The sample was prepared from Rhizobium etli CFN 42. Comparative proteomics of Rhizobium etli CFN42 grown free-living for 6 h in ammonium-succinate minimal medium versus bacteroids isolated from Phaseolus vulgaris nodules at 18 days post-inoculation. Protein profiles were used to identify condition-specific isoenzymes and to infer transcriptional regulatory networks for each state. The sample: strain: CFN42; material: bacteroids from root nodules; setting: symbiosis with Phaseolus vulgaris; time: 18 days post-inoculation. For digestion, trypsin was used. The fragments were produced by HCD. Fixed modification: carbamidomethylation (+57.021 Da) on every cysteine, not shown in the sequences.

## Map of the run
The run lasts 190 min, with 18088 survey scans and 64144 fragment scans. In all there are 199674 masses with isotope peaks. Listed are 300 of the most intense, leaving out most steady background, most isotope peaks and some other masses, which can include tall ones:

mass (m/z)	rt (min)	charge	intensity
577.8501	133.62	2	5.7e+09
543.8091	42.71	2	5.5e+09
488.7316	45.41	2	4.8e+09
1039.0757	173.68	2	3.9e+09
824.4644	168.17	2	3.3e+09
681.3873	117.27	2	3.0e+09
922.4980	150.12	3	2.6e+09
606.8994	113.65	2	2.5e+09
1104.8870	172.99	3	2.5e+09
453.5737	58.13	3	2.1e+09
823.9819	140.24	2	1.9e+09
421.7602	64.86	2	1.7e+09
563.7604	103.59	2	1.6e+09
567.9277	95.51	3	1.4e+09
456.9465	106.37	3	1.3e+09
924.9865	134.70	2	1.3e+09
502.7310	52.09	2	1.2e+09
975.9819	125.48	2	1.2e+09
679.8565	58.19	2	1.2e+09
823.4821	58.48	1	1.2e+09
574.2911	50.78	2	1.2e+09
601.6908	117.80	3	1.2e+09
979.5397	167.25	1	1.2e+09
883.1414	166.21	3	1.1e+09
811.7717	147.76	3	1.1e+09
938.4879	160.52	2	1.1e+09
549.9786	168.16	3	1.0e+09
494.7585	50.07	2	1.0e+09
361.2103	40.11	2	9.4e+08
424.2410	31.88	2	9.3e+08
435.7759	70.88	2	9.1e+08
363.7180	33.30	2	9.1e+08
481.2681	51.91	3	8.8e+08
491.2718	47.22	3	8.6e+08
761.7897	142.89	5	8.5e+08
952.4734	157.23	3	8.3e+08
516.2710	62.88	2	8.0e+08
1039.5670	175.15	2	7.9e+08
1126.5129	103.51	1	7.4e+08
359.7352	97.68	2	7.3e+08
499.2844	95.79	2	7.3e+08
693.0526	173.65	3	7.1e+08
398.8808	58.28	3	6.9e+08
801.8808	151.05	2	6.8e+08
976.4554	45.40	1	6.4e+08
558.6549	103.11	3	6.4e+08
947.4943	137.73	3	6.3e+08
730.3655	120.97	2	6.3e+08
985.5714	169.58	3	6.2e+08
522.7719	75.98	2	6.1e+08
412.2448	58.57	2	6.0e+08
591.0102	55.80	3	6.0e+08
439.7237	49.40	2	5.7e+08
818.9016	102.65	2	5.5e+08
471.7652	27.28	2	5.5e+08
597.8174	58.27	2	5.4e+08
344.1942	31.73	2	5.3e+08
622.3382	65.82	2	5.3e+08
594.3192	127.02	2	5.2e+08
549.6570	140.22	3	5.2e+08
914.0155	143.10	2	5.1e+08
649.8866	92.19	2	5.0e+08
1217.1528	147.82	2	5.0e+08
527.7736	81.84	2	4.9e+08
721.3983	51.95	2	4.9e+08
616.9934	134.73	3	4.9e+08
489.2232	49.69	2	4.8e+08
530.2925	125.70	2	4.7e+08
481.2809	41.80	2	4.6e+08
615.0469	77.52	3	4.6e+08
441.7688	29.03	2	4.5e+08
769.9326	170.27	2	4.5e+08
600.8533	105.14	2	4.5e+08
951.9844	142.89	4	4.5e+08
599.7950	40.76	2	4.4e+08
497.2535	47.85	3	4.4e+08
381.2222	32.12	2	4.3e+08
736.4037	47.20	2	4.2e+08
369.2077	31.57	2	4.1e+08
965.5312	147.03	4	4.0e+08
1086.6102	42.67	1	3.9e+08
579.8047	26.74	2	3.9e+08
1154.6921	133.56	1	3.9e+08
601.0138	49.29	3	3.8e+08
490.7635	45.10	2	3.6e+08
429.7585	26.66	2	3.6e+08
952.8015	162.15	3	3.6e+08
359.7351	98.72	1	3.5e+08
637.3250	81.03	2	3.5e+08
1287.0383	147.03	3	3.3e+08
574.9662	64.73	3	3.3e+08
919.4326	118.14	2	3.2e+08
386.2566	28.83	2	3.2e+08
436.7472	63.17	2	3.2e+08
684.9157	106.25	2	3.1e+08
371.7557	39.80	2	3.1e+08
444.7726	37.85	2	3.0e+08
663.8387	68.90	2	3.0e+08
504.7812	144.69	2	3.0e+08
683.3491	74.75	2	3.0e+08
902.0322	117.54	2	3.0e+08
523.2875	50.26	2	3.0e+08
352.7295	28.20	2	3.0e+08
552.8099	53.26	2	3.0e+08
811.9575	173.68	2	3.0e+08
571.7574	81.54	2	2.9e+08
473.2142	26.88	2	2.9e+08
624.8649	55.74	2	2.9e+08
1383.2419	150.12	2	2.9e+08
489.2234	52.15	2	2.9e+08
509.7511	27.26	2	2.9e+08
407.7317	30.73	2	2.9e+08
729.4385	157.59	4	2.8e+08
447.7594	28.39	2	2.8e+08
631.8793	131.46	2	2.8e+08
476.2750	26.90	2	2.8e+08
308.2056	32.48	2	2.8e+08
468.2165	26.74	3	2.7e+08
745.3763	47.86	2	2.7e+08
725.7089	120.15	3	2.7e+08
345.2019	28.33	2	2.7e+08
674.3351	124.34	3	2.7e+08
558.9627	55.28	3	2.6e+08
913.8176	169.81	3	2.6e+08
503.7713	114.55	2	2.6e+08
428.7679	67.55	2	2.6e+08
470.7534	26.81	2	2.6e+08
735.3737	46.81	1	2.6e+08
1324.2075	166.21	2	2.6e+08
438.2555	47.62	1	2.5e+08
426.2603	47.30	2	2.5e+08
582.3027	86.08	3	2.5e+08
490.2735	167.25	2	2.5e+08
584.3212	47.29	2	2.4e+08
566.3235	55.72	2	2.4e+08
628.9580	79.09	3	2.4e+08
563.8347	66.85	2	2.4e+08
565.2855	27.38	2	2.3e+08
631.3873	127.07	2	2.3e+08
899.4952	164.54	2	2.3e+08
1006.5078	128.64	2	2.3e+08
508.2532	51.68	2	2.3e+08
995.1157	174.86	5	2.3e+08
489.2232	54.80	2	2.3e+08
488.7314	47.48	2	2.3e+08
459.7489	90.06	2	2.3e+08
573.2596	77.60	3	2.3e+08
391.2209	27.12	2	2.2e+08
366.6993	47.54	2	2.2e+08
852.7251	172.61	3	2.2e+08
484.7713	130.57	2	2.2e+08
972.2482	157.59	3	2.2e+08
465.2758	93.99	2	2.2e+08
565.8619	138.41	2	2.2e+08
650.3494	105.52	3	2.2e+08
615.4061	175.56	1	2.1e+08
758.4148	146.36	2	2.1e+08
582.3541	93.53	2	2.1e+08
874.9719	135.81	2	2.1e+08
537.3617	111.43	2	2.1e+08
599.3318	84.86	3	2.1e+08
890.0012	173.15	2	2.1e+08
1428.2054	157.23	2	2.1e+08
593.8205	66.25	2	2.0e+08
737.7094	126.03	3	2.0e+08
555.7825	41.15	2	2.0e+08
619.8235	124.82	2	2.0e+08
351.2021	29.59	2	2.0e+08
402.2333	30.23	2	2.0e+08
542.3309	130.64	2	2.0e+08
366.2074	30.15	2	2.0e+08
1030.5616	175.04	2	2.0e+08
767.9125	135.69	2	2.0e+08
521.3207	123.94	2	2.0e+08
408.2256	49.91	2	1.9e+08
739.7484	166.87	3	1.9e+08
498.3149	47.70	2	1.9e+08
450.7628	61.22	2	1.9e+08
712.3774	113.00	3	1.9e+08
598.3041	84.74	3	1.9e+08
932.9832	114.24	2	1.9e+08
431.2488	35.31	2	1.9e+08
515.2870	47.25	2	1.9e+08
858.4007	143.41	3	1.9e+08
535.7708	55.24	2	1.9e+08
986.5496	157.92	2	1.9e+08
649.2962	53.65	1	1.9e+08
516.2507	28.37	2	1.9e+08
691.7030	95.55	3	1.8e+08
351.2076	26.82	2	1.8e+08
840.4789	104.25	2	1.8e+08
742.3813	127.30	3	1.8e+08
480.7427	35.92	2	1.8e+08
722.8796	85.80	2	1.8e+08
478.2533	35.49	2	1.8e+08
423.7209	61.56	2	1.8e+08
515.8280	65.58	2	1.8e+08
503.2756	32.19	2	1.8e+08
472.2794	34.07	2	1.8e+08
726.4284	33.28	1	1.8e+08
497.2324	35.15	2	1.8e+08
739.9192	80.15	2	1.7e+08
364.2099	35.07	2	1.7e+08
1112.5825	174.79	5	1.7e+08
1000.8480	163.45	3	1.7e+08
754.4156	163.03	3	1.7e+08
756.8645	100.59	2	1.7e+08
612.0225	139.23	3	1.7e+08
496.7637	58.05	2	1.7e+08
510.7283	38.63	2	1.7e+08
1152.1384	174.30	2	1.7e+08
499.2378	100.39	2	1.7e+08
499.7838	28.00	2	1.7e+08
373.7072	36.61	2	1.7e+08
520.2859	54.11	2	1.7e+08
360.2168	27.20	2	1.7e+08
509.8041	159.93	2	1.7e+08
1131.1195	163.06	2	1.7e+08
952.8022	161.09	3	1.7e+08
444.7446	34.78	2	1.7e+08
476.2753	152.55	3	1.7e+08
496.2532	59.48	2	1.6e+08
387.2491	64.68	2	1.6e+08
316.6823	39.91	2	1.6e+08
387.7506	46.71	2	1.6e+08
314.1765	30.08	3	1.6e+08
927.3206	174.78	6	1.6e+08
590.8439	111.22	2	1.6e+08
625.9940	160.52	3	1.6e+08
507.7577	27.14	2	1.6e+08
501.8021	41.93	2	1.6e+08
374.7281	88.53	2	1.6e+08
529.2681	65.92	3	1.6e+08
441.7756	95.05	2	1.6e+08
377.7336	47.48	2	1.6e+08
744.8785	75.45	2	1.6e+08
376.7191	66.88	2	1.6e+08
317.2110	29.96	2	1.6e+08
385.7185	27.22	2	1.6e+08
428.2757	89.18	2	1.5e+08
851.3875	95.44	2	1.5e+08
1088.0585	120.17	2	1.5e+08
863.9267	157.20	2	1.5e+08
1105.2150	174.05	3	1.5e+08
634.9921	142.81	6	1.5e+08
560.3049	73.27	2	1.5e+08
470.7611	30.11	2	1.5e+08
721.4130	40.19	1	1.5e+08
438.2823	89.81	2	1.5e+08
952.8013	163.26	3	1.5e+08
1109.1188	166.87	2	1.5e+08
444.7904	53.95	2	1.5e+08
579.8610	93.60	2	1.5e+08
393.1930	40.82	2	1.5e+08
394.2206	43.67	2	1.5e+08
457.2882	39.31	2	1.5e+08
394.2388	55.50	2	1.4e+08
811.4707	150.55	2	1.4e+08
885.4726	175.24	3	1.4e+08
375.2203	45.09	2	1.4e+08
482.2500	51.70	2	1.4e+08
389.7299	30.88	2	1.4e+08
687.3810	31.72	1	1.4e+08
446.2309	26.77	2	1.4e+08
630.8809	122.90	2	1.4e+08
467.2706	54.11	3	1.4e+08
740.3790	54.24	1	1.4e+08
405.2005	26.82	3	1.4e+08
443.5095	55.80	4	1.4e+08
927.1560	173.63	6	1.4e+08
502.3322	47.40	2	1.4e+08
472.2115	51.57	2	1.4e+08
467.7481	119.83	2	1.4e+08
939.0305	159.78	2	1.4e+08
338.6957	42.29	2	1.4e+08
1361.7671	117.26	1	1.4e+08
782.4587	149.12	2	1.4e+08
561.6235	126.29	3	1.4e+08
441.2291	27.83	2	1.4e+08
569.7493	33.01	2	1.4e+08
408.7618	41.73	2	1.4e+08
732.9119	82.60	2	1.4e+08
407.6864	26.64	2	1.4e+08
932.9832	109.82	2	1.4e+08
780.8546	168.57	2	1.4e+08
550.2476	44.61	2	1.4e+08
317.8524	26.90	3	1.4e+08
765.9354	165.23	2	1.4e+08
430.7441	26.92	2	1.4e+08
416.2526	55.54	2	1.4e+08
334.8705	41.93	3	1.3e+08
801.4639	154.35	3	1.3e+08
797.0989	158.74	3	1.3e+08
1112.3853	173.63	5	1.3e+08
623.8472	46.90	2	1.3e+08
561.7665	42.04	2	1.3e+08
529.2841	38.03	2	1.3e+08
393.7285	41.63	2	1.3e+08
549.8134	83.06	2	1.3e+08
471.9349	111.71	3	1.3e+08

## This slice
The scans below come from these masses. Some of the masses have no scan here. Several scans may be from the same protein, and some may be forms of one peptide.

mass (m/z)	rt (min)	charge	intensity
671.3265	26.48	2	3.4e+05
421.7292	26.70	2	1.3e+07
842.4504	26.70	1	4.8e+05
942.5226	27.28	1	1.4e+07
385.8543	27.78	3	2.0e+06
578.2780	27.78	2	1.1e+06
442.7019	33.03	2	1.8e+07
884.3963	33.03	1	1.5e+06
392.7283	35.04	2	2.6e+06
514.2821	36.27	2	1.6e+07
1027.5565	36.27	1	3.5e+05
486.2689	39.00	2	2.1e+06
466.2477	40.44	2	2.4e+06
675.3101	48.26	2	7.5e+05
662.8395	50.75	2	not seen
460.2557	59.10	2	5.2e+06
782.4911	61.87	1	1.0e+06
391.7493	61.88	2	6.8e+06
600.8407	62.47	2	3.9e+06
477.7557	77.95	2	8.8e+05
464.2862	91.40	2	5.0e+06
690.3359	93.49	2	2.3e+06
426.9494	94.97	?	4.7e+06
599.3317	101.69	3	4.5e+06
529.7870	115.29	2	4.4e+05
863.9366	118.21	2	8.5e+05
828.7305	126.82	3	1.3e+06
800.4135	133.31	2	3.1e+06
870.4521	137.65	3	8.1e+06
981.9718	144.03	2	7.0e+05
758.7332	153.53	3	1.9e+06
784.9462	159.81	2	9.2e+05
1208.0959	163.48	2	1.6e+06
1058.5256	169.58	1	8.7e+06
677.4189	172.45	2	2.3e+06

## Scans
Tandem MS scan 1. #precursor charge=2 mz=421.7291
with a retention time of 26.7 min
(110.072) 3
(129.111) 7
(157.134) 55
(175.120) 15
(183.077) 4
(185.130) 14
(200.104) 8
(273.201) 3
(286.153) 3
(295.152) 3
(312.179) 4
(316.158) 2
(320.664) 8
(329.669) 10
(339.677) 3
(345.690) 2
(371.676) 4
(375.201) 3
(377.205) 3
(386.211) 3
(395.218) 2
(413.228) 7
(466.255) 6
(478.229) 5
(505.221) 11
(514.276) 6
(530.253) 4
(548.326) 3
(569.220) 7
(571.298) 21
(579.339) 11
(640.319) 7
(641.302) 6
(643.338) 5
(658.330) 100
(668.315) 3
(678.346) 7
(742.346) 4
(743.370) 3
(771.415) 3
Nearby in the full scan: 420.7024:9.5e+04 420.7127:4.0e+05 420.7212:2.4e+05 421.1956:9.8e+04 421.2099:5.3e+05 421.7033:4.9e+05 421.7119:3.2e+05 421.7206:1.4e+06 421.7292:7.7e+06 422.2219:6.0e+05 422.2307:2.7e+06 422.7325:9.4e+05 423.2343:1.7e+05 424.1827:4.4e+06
Putative peptide: ALSGTTHR
Estimated confidence: confident, 99%
From: 7-methyl-GTP pyrophosphatase (RHE_CH00002, Q2KEA0)
Labelled peaks:
110.07	imm H
157.13	a2
175.12	y1
185.13	b2
286.15	y5 2+
295.15	y2-NH3
312.18	y2
320.66	y6-H2O 2+
329.67	y6 2+
377.21	y7-H2O 2+
386.21	y7 2+
395.22	y3-H2O
413.23	y3
514.28	y4
571.30	y5
640.32	y6-H2O
641.30	y6-NH3
658.33	y6
771.42	y7

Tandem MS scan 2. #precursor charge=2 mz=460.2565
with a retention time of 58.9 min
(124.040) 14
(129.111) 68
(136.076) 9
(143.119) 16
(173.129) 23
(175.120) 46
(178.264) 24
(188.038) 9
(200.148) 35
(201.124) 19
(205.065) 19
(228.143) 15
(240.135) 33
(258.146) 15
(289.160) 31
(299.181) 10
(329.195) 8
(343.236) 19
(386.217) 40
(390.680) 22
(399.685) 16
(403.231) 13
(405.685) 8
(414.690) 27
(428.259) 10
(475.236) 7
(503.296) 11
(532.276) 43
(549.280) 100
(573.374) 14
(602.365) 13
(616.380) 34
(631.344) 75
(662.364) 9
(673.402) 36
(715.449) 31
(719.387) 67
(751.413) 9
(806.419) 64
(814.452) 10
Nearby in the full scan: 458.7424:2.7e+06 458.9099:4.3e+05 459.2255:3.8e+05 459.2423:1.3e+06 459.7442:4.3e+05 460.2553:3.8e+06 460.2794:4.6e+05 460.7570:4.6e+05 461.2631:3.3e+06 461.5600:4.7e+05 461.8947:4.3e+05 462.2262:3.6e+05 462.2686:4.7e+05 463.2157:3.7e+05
Putative peptide: LSGIYGPGR
Estimated confidence: confident, 99%
From: Nucleoside-diphosphate-sugar epimerase protein (RHE_CH00307, Q2KDF7)
Labelled peaks:
136.08	imm Y
173.13	a2
175.12	y1
201.12	b2
240.14	b3-H2O
258.15	b3
329.20	y3
386.22	y4
549.28	y5
662.36	y6
719.39	y7
806.42	y8

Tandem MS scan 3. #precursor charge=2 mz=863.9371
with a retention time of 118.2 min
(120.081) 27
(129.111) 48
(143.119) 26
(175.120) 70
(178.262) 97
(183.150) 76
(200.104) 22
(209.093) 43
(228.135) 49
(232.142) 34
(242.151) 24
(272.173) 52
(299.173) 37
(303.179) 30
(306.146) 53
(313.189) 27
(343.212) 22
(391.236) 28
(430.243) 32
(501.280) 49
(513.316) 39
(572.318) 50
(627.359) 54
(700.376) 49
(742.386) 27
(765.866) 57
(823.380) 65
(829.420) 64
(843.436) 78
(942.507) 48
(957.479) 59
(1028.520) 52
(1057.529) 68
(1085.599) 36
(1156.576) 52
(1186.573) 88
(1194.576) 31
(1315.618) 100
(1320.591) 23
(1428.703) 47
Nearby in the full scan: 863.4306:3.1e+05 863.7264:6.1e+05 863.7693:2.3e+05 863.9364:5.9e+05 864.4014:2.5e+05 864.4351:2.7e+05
Putative peptide: AVGALEEDVTDNPIAGR
Estimated confidence: confident, 99%
From: Cobaltochelatase subunit CobN (cobN, Q2K7C0)
Labelled peaks:
143.12	a2
175.12	y1
228.14	b3
232.14	y2
242.15	internal GAL
299.17	b4
303.18	y3
513.32	y5
627.36	y6
742.39	y7
843.44	y8
942.51	y9
1057.53	y10
1186.57	y11
1315.62	y12
1428.70	y13

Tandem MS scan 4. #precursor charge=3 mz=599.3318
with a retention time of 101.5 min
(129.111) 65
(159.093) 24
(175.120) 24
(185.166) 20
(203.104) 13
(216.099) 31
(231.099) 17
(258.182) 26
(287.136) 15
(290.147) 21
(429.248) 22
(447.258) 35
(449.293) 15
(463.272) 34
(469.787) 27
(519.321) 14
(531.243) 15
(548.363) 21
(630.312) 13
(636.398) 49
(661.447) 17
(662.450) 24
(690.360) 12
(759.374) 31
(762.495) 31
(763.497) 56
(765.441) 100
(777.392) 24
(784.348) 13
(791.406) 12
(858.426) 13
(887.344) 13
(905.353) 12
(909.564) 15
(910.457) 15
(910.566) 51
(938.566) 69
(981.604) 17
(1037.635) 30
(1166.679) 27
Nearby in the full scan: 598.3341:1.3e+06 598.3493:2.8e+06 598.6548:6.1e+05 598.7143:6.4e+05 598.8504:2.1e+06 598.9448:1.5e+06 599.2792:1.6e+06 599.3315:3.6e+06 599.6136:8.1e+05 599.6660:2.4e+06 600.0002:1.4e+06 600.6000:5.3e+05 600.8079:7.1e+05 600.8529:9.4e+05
Putative peptide: unknown

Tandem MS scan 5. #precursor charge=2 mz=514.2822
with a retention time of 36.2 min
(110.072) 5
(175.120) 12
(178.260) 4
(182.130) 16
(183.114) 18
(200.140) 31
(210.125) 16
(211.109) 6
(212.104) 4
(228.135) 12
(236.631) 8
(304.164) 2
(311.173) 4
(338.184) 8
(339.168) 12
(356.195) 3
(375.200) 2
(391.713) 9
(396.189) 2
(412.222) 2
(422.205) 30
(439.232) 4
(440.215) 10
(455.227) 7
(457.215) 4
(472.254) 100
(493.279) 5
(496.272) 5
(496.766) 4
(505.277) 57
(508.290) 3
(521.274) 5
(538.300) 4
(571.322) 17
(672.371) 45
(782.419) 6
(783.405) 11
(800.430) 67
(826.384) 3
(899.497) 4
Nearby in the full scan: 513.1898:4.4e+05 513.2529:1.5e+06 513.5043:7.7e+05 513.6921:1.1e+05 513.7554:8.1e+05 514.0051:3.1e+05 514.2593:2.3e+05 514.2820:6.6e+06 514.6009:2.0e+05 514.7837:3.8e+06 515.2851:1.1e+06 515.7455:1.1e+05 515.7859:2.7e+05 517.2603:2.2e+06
Putative peptide: QVQTVPAER
Estimated confidence: confident, 99%
From: Hypothetical conserved protein (RHE_CH02271, Q2K7Y5)
Labelled peaks:
175.12	y1
200.14	a2
210.13	b2-H2O
211.11	b2-NH3
228.14	b2
236.63	y4 2+
304.16	y2
338.18	b3-H2O
339.17	b3-NH3
356.20	b3
375.20	y3
391.71	y7-H2O 2+
439.23	b4-H2O
440.22	b4-NH3
455.23	y4-NH3
472.25	y4
505.28	p-H2O 2+
538.30	b5-H2O
571.32	y5
672.37	y6
782.42	y7-H2O
783.41	y7-NH3
800.43	y7
899.50	y8

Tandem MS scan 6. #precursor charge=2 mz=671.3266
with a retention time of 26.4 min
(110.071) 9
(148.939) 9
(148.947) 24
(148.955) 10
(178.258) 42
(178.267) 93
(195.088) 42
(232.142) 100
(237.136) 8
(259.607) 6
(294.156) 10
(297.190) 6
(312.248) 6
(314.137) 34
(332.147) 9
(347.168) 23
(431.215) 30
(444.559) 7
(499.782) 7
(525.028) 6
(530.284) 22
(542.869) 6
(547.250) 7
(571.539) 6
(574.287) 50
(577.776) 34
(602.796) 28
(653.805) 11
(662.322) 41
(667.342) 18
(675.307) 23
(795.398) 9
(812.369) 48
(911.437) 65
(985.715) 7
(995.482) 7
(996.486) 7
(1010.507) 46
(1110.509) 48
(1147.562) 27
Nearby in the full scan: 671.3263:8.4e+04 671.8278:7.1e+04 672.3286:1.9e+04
Putative peptide: HGHVVHQAEN(deam)GR
Estimated confidence: confident, 99%
From: DNA-binding transcriptional regulator NtrC (tacA, Q2K4D2)
Labelled peaks:
110.07	imm H
195.09	b2
232.14	y2
237.14	internal HV
294.16	internal GHV
314.14	b3-H2O
332.15	b3
347.17	y3
431.22	b4
530.28	b5
547.25	y5
574.29	y10 2+
602.80	y11 2+
662.32	p-H2O 2+
667.34	b6
675.31	y6
795.40	b7
812.37	y7
911.44	y8
995.48	b9
996.49	b9 isotope
1010.51	y9
1110.51	b10
1147.56	y10

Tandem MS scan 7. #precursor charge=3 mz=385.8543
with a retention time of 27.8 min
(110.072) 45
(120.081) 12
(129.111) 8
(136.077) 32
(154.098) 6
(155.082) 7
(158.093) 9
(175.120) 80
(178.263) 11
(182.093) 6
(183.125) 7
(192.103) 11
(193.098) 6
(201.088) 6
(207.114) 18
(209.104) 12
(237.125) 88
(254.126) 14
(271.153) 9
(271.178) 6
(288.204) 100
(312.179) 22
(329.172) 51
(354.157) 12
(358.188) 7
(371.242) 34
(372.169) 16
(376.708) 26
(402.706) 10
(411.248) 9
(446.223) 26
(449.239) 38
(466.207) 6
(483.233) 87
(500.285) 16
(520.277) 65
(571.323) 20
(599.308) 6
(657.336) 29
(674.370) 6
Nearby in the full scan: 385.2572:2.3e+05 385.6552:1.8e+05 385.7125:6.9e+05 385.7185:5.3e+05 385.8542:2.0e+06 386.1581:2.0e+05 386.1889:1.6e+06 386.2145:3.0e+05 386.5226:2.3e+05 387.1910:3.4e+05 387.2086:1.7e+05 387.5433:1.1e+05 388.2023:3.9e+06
Putative peptide: TYSFHAHHR
Estimated confidence: confident, 99%
From: Probable transcriptional regulator protein, AraC family (RHE_PE00159, Q2K0F2)
Labelled peaks:
110.07	imm H
120.08	imm F
136.08	imm Y
158.09	y1-NH3
175.12	y1
209.10	internal HA
237.13	a2
312.18	y2
329.17	y5 2+
354.16	internal SFH-H2O
372.17	internal SFH
402.71	y6 2+
446.22	y7 2+
449.24	y3
520.28	y4
657.34	y5

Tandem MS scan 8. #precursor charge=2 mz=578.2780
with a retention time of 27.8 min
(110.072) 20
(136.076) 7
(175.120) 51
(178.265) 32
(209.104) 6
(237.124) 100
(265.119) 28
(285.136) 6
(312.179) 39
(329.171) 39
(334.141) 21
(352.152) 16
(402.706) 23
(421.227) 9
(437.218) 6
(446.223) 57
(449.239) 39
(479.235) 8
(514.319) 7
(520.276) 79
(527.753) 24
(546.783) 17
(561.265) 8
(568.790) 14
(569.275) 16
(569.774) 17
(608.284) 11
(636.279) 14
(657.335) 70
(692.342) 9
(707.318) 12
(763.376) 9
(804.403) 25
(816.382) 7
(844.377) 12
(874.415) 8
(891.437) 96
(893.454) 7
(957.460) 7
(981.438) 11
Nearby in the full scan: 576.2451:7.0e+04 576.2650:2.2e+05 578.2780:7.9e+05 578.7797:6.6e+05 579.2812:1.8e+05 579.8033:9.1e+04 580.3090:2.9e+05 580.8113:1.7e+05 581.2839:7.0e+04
Same neutral mass as scan 7, in a different charge state and at about the same time. Recurring here: scan 7's y1, y2, y3, y4, y5, y5 2+, y6 2+ and y7 2+.
Putative peptide: TYSFHAHHR
Estimated confidence: confident, 99%
From: Probable transcriptional regulator protein, AraC family (RHE_PE00159, Q2K0F2)
Labelled peaks:
110.07	imm H
136.08	imm Y
175.12	y1
209.10	internal HA
237.12	a2
265.12	b2
285.14	internal FH
312.18	y2
329.17	y5 2+
334.14	b3-H2O
352.15	b3
402.71	y6 2+
437.22	y7-H2O 2+
446.22	y7 2+
449.24	y3
520.28	y4
527.75	y8 2+
569.28	p-H2O 2+
569.77	p-H2O 2+ isotope
608.28	a5
636.28	b5
657.34	y5
707.32	b6
804.40	y6
816.38	a7
844.38	b7
874.42	y7-NH3
891.44	y7
981.44	b8

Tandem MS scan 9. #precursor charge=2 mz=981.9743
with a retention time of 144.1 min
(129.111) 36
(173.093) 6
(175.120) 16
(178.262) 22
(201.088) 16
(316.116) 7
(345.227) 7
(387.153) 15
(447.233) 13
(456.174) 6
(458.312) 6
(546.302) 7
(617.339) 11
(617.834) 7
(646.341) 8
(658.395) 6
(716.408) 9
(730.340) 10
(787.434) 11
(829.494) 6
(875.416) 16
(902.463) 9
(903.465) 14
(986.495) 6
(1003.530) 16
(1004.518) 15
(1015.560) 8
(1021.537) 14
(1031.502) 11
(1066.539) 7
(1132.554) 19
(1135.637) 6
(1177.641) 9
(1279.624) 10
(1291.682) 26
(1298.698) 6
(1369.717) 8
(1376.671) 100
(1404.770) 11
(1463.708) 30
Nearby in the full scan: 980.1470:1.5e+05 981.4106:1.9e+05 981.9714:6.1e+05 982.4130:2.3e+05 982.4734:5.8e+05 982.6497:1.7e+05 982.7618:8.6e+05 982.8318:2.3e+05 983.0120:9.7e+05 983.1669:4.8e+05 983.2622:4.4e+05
Putative peptide: AEADLSPFTEDEAEIAVR
Estimated confidence: confident, 99%
From: Precorrin-8x Methylmutase protein (cobH, Q2JZY9)
Labelled peaks:
173.09	a2
175.12	y1
201.09	b2
316.12	internal EAD
345.23	y3
387.15	b4
458.31	y4
658.40	y6
787.43	y7
902.46	y8
1031.50	y9
1132.55	y10
1279.62	y11
1376.67	y12
1463.71	y13

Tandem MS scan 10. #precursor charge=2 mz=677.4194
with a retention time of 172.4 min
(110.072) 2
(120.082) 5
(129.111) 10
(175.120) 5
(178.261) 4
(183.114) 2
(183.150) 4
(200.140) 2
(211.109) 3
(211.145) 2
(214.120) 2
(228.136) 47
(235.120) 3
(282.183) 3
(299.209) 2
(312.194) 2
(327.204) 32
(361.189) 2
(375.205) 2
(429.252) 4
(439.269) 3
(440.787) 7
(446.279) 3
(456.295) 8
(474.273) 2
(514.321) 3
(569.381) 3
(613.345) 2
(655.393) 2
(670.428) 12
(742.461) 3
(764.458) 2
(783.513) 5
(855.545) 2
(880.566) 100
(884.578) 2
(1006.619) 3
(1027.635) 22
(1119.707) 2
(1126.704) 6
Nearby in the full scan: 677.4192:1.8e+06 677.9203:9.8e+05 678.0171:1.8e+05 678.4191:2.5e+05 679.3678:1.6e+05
Putative peptide: LNVFPITIPALR
Estimated confidence: confident, 99%
From: DNA-binding transcriptional regulator NtrC (tacA, Q2K4D2)
Labelled peaks:
120.08	imm F
175.12	y1
183.15	internal PI-CO
200.14	a2
211.11	b2-NH3
211.15	internal PI
214.12	internal NV
228.14	b2
282.18	internal IPA
299.21	a3
312.19	internal PIT
327.20	b3
361.19	internal NVF
439.27	y4-NH3
440.79	y8 2+
446.28	a4
456.30	y4
474.27	b4
514.32	y9 2+
569.38	y5
670.43	y6
783.51	y7
880.57	y8
1027.64	y9
1126.70	y10

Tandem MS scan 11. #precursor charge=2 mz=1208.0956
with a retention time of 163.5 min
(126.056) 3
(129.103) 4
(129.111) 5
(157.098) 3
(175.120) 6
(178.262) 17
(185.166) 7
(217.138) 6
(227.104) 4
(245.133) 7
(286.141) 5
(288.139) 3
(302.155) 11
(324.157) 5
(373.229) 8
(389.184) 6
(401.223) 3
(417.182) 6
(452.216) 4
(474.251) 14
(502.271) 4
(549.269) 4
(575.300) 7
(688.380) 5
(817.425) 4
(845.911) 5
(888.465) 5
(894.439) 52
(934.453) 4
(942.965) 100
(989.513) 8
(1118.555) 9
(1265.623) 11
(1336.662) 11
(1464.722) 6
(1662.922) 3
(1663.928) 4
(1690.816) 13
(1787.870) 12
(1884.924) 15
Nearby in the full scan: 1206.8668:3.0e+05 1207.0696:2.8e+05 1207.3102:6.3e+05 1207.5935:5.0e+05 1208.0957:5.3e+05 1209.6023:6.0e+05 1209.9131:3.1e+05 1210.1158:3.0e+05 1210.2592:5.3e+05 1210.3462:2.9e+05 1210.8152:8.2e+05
Putative peptide: LMGVEPPPEQAFETAELTPMAR isolated at M+1
Estimated confidence: confident, 99%
From: Nucleoside-diphosphate-sugar epimerase protein (RHE_CH00307, Q2KDF7)
Labelled peaks:
129.10	internal GV-CO
157.10	internal GV
175.12	y1
217.14	a2
227.10	internal EP
245.13	b2
286.14	internal GVE
288.14	internal MGV
302.16	b3
324.16	internal EPP
373.23	a4
401.22	b4
417.18	internal MGVE
452.22	internal PPEQ
474.25	y4
549.27	internal PPPEQ
575.30	y5
688.38	y6
817.43	y7
845.91	y15 2+
888.47	y8
894.44	y16 2+
934.45	y17-NH3 2+
942.97	y17 2+
989.51	y9
1118.56	y10
1265.62	y11
1336.66	y12
1464.72	y13
1690.82	y15
1787.87	y16
1884.92	y17

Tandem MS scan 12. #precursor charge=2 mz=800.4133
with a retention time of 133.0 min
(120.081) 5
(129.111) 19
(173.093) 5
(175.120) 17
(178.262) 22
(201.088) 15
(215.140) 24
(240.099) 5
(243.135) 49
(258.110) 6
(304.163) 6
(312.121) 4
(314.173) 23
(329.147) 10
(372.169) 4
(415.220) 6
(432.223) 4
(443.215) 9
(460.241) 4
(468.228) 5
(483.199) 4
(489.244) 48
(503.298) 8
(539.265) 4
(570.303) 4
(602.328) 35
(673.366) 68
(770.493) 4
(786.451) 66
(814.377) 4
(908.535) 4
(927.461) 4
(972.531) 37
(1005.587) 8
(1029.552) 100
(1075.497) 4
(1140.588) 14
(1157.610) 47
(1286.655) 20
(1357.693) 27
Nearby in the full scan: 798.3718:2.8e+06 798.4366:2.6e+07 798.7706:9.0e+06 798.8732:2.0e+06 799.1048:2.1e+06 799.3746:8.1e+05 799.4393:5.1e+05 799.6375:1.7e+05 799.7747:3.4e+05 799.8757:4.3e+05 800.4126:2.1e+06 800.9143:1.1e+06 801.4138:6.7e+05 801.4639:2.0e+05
Putative peptide: LEAEQGWLALGQER
Estimated confidence: confident, 99%
From: Nucleoside-diphosphate-sugar epimerase protein (RHE_CH00307, Q2KDF7)
Labelled peaks:
173.09	internal EA-CO
175.12	y1
201.09	internal EA
215.14	a2
240.10	internal EQ-H2O
243.14	b2
258.11	internal EQ
304.16	y2
314.17	b3
329.15	internal AEQ
372.17	internal QGW
415.22	a4
432.22	y3
443.22	b4
489.24	y4
570.30	y10-H2O 2+
602.33	y5
673.37	y6
786.45	y7
814.38	b7
927.46	b8
972.53	y8
1029.55	y9
1140.59	y10-NH3
1157.61	y10
1286.66	y11
1357.69	y12

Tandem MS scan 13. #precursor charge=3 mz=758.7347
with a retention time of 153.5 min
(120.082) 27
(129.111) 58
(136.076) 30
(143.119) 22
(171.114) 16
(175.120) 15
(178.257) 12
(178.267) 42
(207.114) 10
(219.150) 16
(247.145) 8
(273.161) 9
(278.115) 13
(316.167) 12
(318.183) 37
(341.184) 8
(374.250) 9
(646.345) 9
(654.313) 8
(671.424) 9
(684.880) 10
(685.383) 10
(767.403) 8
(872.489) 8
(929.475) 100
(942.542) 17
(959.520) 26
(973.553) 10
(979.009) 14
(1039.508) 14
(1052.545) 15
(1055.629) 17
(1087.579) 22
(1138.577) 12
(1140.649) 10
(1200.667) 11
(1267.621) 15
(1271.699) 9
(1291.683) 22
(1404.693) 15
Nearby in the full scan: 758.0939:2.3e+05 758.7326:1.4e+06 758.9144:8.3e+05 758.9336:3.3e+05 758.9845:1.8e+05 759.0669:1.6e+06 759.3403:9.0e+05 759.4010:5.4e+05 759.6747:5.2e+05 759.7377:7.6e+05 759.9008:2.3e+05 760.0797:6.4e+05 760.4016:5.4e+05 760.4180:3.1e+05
Putative peptide: AVFVPSGVLHEVTYLQETER
Estimated confidence: probable, 90%
From: Probable transcriptional regulator protein, AraC family (RHE_PE00159, Q2K0F2)
Labelled peaks:
120.08	imm F
136.08	imm Y
143.12	a2
171.11	b2
175.12	y1
219.15	internal VF-CO
247.15	internal VF
318.18	b3
341.18	internal VPSG
929.48	y16 2+
979.01	y17 2+
1039.51	y8
1052.55	y18 2+
1138.58	y9
1267.62	y10
1404.69	y11

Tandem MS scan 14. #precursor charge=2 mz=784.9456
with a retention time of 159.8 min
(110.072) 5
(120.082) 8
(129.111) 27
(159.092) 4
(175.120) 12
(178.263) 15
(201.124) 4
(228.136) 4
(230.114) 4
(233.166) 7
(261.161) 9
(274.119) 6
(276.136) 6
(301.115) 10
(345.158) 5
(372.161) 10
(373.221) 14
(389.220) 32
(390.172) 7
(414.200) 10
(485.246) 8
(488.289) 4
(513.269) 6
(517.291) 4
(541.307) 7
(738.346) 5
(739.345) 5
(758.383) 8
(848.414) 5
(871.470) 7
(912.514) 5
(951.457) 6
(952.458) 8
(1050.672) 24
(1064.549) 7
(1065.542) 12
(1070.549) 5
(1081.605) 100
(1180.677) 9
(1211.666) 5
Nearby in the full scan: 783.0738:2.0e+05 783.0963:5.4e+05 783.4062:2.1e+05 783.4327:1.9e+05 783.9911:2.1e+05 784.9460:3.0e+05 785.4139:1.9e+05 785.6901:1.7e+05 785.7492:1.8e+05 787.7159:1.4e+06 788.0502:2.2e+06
Putative peptide: LFQVPLLNGTPVDR
Estimated confidence: confident, 99%
From: N-acetyltransferase protein (RHE_PB00153, Q2K277)
Labelled peaks:
120.08	imm F
175.12	y1
228.14	internal QV
233.17	a2
261.16	b2
276.14	internal FQ
389.22	b3
488.29	b4
541.31	y10 2+
758.38	y7
871.47	y8
1081.61	y10
1180.68	b11

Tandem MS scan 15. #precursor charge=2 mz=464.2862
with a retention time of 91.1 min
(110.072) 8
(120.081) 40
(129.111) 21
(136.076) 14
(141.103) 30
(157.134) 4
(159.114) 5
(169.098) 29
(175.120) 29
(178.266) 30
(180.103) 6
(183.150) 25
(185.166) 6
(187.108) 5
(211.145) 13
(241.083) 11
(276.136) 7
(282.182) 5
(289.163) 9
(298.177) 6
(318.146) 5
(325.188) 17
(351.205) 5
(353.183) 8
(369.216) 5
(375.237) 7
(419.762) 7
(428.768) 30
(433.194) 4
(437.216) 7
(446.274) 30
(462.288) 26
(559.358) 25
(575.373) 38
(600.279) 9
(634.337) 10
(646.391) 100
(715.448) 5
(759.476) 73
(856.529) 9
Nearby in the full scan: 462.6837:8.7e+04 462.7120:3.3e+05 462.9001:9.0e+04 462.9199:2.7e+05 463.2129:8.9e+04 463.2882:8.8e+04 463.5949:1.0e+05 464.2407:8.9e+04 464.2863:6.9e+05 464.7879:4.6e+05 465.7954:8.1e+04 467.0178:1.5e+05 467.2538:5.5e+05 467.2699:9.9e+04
Putative peptide: APLSLAISR
Estimated confidence: confident, 99%
From: Glycosyl hydrolase protein (RHE_PB00030, Q2K1V7)
Labelled peaks:
141.10	a2
169.10	b2
175.12	y1
183.15	internal PL-CO
211.15	internal PL
282.18	b3
298.18	internal PLS
351.21	b4-H2O
369.22	b4
375.24	y3
419.76	y8-H2O 2+
428.77	y8 2+
446.27	y4
559.36	y5
646.39	y6
759.48	y7
856.53	y8

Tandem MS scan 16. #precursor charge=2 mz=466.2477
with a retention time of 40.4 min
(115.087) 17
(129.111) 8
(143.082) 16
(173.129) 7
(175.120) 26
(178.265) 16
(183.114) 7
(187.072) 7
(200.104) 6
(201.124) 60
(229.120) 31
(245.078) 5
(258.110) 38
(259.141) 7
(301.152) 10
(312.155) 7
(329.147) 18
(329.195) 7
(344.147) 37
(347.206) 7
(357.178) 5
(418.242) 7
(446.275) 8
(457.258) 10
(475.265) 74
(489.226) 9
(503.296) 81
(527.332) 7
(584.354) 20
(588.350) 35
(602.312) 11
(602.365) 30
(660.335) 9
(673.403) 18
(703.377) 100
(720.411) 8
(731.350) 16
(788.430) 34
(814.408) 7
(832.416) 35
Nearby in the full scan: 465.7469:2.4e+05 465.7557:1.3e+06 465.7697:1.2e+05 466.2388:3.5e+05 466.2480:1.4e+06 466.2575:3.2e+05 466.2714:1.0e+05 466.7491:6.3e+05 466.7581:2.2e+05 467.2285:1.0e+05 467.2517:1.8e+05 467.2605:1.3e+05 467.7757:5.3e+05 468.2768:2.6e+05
Putative peptide: VEDIGAATR
Estimated confidence: confident, 99%
From: Nucleoside-diphosphate-sugar epimerase protein (RHE_CH00307, Q2KDF7)
Labelled peaks:
175.12	y1
200.10	internal GAA
201.12	a2
229.12	b2
245.08	internal ED
259.14	y2-NH3
301.15	internal GAAT
329.20	y3-H2O
344.15	b3
347.21	y3
357.18	internal DIGA
418.24	y4
457.26	y5-H2O
475.27	y5
588.35	y6
703.38	y7
814.41	y8-H2O
832.42	y8
Probable co-eluting peptide: AADAVGAVTR, charge 2, m/z 465.76; its peaks: b2 143.08, b3 258.11, b4 329.15, y4 446.28, y5 503.30, y6 602.37, y7 673.40, y8 788.43

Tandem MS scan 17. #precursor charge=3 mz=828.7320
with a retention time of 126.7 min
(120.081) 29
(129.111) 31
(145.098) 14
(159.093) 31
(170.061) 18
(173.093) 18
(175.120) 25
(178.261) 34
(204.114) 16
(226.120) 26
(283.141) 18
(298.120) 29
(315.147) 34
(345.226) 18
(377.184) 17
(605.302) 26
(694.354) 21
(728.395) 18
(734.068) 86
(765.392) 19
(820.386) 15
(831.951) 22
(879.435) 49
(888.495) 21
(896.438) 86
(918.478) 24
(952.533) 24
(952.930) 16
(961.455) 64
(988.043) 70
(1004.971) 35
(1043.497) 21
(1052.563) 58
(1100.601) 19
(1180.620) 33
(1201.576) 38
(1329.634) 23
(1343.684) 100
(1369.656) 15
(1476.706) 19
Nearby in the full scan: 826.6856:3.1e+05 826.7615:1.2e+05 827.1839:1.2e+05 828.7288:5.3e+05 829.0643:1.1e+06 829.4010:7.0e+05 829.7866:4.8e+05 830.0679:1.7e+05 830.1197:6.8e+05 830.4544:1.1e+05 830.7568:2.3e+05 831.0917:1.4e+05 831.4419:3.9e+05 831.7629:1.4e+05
Putative peptide: TAFGVSPGQYFQGTFPGHGAGSSAR
Estimated confidence: confident, 99%
From: Probable transcriptional regulator protein, AraC family (RHE_PE00159, Q2K0F2)
Labelled peaks:
120.08	imm F
145.10	a2
173.09	b2
175.12	y1
283.14	internal PGQ
377.18	b4
605.30	y7
820.39	y16 2+
896.44	y10
961.46	y19 2+
1004.97	y20 2+
1043.50	y11
1201.58	y13
1329.63	y14
1476.71	y15

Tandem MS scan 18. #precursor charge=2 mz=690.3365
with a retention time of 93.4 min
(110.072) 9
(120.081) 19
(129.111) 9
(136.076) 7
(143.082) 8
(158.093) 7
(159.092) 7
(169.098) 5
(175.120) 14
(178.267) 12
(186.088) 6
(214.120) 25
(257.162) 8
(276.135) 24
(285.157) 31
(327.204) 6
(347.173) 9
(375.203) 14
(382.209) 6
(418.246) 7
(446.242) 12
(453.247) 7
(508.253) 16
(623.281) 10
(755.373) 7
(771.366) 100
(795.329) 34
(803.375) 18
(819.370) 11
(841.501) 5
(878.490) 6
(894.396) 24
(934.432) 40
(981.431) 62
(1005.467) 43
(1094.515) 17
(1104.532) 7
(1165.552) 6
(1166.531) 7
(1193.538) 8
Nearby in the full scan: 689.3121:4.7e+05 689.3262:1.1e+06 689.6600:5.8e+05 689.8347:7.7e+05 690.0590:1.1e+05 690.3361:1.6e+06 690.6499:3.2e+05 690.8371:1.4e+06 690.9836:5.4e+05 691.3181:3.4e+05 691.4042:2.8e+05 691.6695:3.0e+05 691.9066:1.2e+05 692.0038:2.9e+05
Putative peptide: GAFVAYPSPDEAR
Estimated confidence: confident, 98%
From: Probable transcriptional regulator protein, GntR family (RHE_CH02910, Q2K658)
Labelled peaks:
120.08	imm F
136.08	imm Y
158.09	y1-NH3
175.12	y1
276.14	b3
375.20	b4
418.25	a5
446.24	b5
771.37	y7
934.43	y8
1005.47	b10
1104.53	y10
Probable co-eluting peptide: AAAAISVGDDGFER, charge 2, m/z 689.83; its peaks: b2 143.08, b3 214.12, b4 285.16, y4 508.25, y5 623.28, y7 795.33, y8 894.40, y9 981.43, y10 1094.52, y11 1165.55

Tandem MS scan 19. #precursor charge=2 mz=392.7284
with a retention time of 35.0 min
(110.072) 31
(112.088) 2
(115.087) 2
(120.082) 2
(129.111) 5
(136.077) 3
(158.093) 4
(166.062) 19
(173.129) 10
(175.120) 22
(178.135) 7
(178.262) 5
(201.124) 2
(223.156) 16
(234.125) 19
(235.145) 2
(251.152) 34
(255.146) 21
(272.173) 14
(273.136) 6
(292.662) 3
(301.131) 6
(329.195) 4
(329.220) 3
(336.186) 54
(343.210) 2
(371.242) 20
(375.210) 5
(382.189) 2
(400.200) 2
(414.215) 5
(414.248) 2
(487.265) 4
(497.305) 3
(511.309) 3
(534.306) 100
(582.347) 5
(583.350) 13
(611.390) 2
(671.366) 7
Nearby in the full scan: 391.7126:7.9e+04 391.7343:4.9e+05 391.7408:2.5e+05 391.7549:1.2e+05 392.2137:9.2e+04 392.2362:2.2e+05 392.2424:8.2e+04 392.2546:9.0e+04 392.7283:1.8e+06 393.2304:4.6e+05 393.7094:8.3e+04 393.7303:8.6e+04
Putative peptide: AVWGVPR
Estimated confidence: probable, 85%
From: Glycosyl hydrolase protein (RHE_PB00030, Q2K1V7)
Labelled peaks:
112.09	imm R-NH3
158.09	y1-NH3
175.12	y1
255.15	y2-NH3
272.17	y2
329.20	a3
371.24	y3
414.22	b4

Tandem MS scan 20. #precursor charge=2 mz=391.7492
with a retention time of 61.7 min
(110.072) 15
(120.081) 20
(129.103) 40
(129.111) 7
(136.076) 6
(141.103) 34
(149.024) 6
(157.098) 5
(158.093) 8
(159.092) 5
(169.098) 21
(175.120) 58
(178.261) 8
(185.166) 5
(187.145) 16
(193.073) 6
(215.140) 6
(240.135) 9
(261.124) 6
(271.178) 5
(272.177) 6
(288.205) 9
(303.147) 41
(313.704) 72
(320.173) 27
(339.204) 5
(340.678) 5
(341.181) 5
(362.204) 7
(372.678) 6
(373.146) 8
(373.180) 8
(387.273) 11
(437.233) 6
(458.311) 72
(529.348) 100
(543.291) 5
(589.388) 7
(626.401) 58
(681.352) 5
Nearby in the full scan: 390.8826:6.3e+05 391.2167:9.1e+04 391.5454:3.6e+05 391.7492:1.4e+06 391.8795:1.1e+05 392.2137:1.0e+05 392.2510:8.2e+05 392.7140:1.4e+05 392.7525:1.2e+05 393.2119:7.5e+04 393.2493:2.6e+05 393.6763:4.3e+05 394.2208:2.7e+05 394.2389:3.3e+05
Putative peptide: GVPAAVLR
Estimated confidence: probable, 95%
From: Nucleoside-diphosphate-sugar epimerase protein (RHE_CH00307, Q2KDF7)
Labelled peaks:
129.10	a2
141.10	internal PA-CO
157.10	b2
158.09	y1-NH3
169.10	internal PA
175.12	y1
240.14	internal PAA
271.18	y2-NH3
288.21	y2
313.70	y6 2+
339.20	internal VPAA
387.27	y3
458.31	y4
529.35	y5
626.40	y6

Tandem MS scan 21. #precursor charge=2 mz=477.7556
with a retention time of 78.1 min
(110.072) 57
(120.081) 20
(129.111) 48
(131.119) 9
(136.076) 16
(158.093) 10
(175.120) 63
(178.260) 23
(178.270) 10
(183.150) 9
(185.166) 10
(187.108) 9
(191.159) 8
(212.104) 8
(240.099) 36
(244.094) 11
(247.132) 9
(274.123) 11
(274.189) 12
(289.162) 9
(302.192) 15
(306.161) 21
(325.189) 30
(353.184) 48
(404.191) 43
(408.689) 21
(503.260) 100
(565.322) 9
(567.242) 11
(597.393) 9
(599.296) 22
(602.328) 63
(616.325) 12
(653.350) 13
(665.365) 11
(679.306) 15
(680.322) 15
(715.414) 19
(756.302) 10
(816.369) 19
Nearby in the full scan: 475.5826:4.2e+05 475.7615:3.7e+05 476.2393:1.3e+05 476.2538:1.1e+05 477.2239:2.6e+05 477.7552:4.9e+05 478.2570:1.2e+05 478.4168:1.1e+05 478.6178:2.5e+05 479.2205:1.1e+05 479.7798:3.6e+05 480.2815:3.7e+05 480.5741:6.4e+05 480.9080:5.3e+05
Putative peptide: (pyro)-QQIVVNDR
Estimated confidence: confident, 99%
From: Glycosyl hydrolase protein (RHE_PB00030, Q2K1V7)
Labelled peaks:
158.09	y1-NH3
175.12	y1
212.10	a2
240.10	b2
325.19	a3
353.18	b3
404.19	y3
503.26	y4
602.33	y5
665.37	b6
715.41	y6

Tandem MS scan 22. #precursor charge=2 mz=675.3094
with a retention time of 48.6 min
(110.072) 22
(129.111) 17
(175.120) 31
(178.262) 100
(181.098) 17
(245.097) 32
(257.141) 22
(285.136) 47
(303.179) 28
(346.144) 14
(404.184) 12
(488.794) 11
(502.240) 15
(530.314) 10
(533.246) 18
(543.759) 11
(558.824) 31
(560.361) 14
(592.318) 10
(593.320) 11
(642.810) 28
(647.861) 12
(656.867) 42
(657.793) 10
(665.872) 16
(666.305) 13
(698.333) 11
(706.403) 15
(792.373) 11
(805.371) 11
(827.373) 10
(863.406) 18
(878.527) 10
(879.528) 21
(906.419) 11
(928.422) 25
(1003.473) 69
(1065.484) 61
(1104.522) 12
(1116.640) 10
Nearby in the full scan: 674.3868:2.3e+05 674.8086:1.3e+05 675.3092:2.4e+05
Putative peptide: HFHTETGMSFR
Estimated confidence: probable, 95%
From: Probable transcriptional regulator protein, AraC family (RHE_PE00159, Q2K0F2)
Labelled peaks:
110.07	imm H
175.12	y1
257.14	a2
285.14	b2
404.18	b3-H2O
533.25	y9 2+
666.31	p-H2O 2+
698.33	y6
827.37	y7
928.42	y8
1065.48	y9

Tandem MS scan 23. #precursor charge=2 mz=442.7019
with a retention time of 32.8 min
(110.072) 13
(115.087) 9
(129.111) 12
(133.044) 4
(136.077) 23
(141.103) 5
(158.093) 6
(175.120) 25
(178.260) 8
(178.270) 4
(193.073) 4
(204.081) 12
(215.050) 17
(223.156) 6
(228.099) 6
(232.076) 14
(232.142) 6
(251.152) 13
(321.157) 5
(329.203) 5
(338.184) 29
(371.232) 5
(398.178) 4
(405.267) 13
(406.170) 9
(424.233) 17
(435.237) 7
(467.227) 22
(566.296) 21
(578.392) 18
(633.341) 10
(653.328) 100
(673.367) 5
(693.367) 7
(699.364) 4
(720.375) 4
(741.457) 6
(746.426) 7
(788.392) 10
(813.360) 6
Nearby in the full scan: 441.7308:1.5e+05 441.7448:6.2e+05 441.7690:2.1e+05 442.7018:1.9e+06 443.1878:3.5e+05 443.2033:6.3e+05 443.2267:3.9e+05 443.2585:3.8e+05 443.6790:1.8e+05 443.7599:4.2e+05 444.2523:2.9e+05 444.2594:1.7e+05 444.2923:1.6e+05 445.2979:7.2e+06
Putative peptide: ACSVEYR
Estimated confidence: confident, 99%
From: Hypothetical conserved protein (RHE_CH02271, Q2K7Y5)
Labelled peaks:
133.04	imm C(cam)
136.08	imm Y
158.09	y1-NH3
175.12	y1
204.08	a2
232.08	b2
321.16	y2-NH3
338.18	y2
398.18	y6-H2O 2+
467.23	y3
566.30	y4
653.33	y5
813.36	y6

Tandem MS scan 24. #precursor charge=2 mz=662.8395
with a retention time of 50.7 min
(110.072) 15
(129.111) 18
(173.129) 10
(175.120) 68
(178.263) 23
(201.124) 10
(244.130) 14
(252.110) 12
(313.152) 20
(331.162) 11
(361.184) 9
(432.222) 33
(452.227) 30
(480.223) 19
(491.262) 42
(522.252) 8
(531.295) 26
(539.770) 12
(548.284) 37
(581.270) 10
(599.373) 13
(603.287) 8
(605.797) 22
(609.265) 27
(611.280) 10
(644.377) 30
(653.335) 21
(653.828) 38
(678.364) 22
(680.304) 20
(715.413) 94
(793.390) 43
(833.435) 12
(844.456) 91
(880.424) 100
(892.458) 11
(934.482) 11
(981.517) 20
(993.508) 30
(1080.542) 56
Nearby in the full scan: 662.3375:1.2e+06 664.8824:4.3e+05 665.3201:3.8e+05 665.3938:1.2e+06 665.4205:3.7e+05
Putative peptide: unidentified
A peptide near this m/z would explain some peaks: LDNHEALVAADR, charge 2, m/z 662.34; its peaks: y1 175.12, y3 361.18, y4 432.22, b4 480.22, b5 609.27, y6 644.38, b6 680.30, y7 715.41, y8 844.46, b8 892.46, y9 981.52

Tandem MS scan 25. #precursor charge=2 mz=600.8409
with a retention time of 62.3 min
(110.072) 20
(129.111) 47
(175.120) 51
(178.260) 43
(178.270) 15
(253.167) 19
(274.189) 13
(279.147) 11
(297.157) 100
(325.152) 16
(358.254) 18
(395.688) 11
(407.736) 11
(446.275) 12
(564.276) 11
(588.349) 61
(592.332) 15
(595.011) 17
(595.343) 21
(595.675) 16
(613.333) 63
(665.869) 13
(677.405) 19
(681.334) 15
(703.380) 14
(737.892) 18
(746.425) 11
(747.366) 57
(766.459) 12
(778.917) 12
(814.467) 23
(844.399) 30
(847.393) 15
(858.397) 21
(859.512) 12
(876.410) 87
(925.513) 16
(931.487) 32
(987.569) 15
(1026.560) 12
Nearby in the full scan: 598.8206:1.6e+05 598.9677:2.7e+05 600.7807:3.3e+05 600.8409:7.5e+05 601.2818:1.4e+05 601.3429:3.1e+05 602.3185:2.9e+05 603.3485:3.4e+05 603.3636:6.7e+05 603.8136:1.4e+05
Compared with scan 16, the neutral mass is about 269.19 Da heavier. The peaks in common include scan 16's y1, y6 and y7. Moved by the same mass: scan 16's b3 to 613.33 (b5 here).
Putative peptide: IRVEDIGAATR
Estimated confidence: confident, 99%
From: Nucleoside-diphosphate-sugar epimerase protein (RHE_CH00307, Q2KDF7)
Labelled peaks:
175.12	y1
253.17	b2-NH3
588.35	y6
592.33	p-NH3 2+
613.33	b5
703.38	y7
925.51	b9
931.49	y9
1026.56	b10

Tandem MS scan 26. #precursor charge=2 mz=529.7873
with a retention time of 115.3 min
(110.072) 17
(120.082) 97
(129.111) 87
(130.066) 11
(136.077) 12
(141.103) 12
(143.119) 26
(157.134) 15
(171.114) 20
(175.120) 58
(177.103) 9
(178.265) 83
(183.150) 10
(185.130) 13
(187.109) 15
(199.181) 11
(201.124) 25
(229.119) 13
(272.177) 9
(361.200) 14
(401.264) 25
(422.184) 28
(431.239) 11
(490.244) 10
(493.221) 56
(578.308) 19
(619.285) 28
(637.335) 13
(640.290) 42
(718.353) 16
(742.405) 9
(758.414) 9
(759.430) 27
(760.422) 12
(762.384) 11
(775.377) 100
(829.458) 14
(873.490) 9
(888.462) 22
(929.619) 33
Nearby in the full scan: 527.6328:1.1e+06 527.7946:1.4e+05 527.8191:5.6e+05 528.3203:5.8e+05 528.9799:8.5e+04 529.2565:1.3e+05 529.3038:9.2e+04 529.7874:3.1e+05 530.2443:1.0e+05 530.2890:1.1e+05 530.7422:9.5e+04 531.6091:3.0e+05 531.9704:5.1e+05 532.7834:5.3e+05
Putative peptide: GLIGVEEWR
Estimated confidence: confident, 99%
From: Cobaltochelatase subunit CobN (cobN, Q2K7C0)
Labelled peaks:
143.12	a2
171.11	b2
175.12	y1
361.20	y2
490.24	y3
619.29	y4
718.35	y5
775.38	y6
888.46	y7

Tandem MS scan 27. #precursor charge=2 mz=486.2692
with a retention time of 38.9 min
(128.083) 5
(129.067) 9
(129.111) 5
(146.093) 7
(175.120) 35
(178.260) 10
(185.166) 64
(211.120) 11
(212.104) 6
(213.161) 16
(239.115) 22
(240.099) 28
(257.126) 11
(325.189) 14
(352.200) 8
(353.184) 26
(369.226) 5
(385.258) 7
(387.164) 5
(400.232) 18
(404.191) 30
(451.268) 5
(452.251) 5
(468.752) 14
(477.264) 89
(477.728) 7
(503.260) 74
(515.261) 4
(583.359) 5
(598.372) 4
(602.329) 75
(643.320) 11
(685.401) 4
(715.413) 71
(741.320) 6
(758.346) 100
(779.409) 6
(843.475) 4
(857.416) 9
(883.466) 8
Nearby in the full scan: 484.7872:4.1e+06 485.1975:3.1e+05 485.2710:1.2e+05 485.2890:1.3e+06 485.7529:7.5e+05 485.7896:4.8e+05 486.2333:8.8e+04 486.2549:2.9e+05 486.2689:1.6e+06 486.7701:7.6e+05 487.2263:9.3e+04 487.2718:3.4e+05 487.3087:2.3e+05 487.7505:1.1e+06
Relative to scan 21, the neutral mass is about 17.03 Da heavier. Shared peaks include that scan's y1, y3, y4, y5 and y6. Shifted by that mass: that scan's b2 to 257.13.
Putative peptide: QQIVVNDR
Estimated confidence: confident, 99%
From: Glycosyl hydrolase protein (RHE_PB00030, Q2K1V7)
Labelled peaks:
175.12	y1
185.17	internal IV-CO
213.16	internal IV
239.12	b2-H2O
240.10	b2-NH3
257.13	b2
352.20	b3-H2O
353.18	b3-NH3
387.16	y3-NH3
404.19	y3
451.27	b4-H2O
452.25	b4-NH3
477.26	p-H2O 2+
503.26	y4
602.33	y5
715.41	y6
779.41	b7-H2O
843.48	y7

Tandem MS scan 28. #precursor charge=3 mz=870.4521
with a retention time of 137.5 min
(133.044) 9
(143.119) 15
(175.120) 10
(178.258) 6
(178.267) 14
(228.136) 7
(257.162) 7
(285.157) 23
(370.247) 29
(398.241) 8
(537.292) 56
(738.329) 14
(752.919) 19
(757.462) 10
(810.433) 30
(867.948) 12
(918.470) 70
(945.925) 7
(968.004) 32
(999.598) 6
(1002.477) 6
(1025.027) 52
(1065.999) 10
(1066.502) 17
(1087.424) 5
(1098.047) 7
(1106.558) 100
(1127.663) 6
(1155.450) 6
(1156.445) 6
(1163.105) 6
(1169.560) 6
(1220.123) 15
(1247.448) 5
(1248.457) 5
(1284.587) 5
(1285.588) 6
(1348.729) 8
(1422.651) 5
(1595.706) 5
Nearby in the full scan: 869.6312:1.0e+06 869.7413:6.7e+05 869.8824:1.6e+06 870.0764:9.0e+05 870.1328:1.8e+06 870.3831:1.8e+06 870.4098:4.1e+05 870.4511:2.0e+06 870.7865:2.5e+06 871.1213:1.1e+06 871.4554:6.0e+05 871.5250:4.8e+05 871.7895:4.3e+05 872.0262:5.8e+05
Putative peptide: GLGGIYNVTDDRPGPPQDVIVEAAR
Estimated confidence: confident, 99%
From: Nucleoside-diphosphate-sugar epimerase protein (RHE_CH00307, Q2KDF7)
Labelled peaks:
143.12	a2
175.12	y1
228.14	b3
257.16	a4
285.16	b4
370.25	a5
398.24	b5
752.92	y14 2+
757.46	y7
810.43	y15 2+
867.95	y16 2+
918.47	y17 2+
968.00	y18 2+
1025.03	y19 2+
1098.05	y20-NH3 2+
1106.56	y20 2+
1163.11	y21 2+
1220.12	y23 2+
1348.73	y13
Probable co-eluting peptide: DAHPM(ox)AVMCGCVGALSAFYHDSTDITDPHQR, charge 4, m/z 869.63; its peaks: y4 537.29, b7 738.33, y10 1169.56, y11 1284.59

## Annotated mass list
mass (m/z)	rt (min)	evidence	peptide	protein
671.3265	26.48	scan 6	HGHVVHQAEN(deam)GR	tacA
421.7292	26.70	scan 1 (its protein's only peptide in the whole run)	ALSGTTHR	RHE_CH00002 (rests on one peptide)
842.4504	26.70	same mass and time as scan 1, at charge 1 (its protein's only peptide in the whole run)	ALSGTTHR	RHE_CH00002 (rests on one peptide)
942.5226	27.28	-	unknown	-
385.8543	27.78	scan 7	TYSFHAHHR	Probable transcriptional regulator protein, AraC family (Q2K0F2)
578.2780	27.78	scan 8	TYSFHAHHR	Probable transcriptional regulator protein, AraC family (Q2K0F2)
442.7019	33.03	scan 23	ACSVEYR	Hypothetical conserved protein (Q2K7Y5)
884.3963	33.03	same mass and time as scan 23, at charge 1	ACSVEYR	Hypothetical conserved protein (Q2K7Y5)
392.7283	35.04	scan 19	AVWGVPR	Glycosyl hydrolase protein (Q2K1V7)
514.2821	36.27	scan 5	QVQTVPAER	Hypothetical conserved protein (Q2K7Y5)
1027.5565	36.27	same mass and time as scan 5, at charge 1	QVQTVPAER	Hypothetical conserved protein (Q2K7Y5)
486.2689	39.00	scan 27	QQIVVNDR	Glycosyl hydrolase protein (Q2K1V7)
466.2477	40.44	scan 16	VEDIGAATR	Nucleoside-diphosphate-sugar epimerase protein (Q2KDF7)
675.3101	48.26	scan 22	HFHTETGMSFR	Probable transcriptional regulator protein, AraC family (Q2K0F2)
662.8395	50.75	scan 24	unknown	-
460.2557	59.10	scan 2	LSGIYGPGR	Nucleoside-diphosphate-sugar epimerase protein (Q2KDF7)
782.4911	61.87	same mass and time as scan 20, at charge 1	GVPAAVLR	Nucleoside-diphosphate-sugar epimerase protein (Q2KDF7)
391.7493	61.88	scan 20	GVPAAVLR	Nucleoside-diphosphate-sugar epimerase protein (Q2KDF7)
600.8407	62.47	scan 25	IRVEDIGAATR	Nucleoside-diphosphate-sugar epimerase protein (Q2KDF7)
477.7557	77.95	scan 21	(pyro)-QQIVVNDR	Glycosyl hydrolase protein (Q2K1V7)
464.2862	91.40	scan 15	APLSLAISR	Glycosyl hydrolase protein (Q2K1V7)
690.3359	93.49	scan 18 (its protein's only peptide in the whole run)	GAFVAYPSPDEAR	Probable transcriptional regulator protein, GntR family (Q2K658) (rests on one peptide)
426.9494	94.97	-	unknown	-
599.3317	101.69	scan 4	unknown	-
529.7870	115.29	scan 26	GLIGVEEWR	cobN
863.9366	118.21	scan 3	AVGALEEDVTDNPIAGR	cobN
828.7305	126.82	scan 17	TAFGVSPGQYFQGTFPGHGAGSSAR	Probable transcriptional regulator protein, AraC family (Q2K0F2)
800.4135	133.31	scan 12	LEAEQGWLALGQER	Nucleoside-diphosphate-sugar epimerase protein (Q2KDF7)
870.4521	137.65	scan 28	GLGGIYNVTDDRPGPPQDVIVEAAR	Nucleoside-diphosphate-sugar epimerase protein (Q2KDF7)
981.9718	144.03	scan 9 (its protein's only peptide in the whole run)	AEADLSPFTEDEAEIAVR	cobH (rests on one peptide)
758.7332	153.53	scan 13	AVFVPSGVLHEVTYLQETER	Probable transcriptional regulator protein, AraC family (Q2K0F2)
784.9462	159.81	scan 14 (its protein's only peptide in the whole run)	LFQVPLLNGTPVDR	N-acetyltransferase protein (Q2K277) (rests on one peptide)
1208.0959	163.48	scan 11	LMGVEPPPEQAFETAELTPMAR isolated at M+1	Nucleoside-diphosphate-sugar epimerase protein (Q2KDF7)
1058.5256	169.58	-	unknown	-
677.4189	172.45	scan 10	LNVFPITIPALR	tacA

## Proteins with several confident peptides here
- Scans 2, 11, 12, 16, 20, 25 and 28: 7 peptides of Nucleoside-diphosphate-sugar epimerase protein (RHE_CH00307, Q2KDF7). These scans cover residues 132-162, 186-196 and 202-248 of its 289 residues.
- Scans 3 and 26: 2 peptides of Cobaltochelatase subunit CobN (cobN, Q2K7C0). These scans cover residues 183-191 and 1004-1020 of its 1277 residues.
- Scans 5 and 23: 2 peptides of Hypothetical conserved protein (RHE_CH02271, Q2K7Y5). These scans cover residues 188-203 of its 241 residues.
- Scans 6 and 10: 2 peptides of DNA-binding transcriptional regulator NtrC (tacA, Q2K4D2). These scans cover residues 33-44 and 314-325 of its 513 residues.
- Scans 7, 8, 13, 17 and 22: 4 peptides of Probable transcriptional regulator protein, AraC family (RHE_PE00159, Q2K0F2). These scans cover residues 36-44, 71-90, 199-209 and 251-275 of its 278 residues.
- Scans 15, 19, 21 and 27: 3 peptides of Glycosyl hydrolase protein (RHE_PB00030, Q2K1V7). These scans cover residues 154-161 and 313-328 of its 395 residues.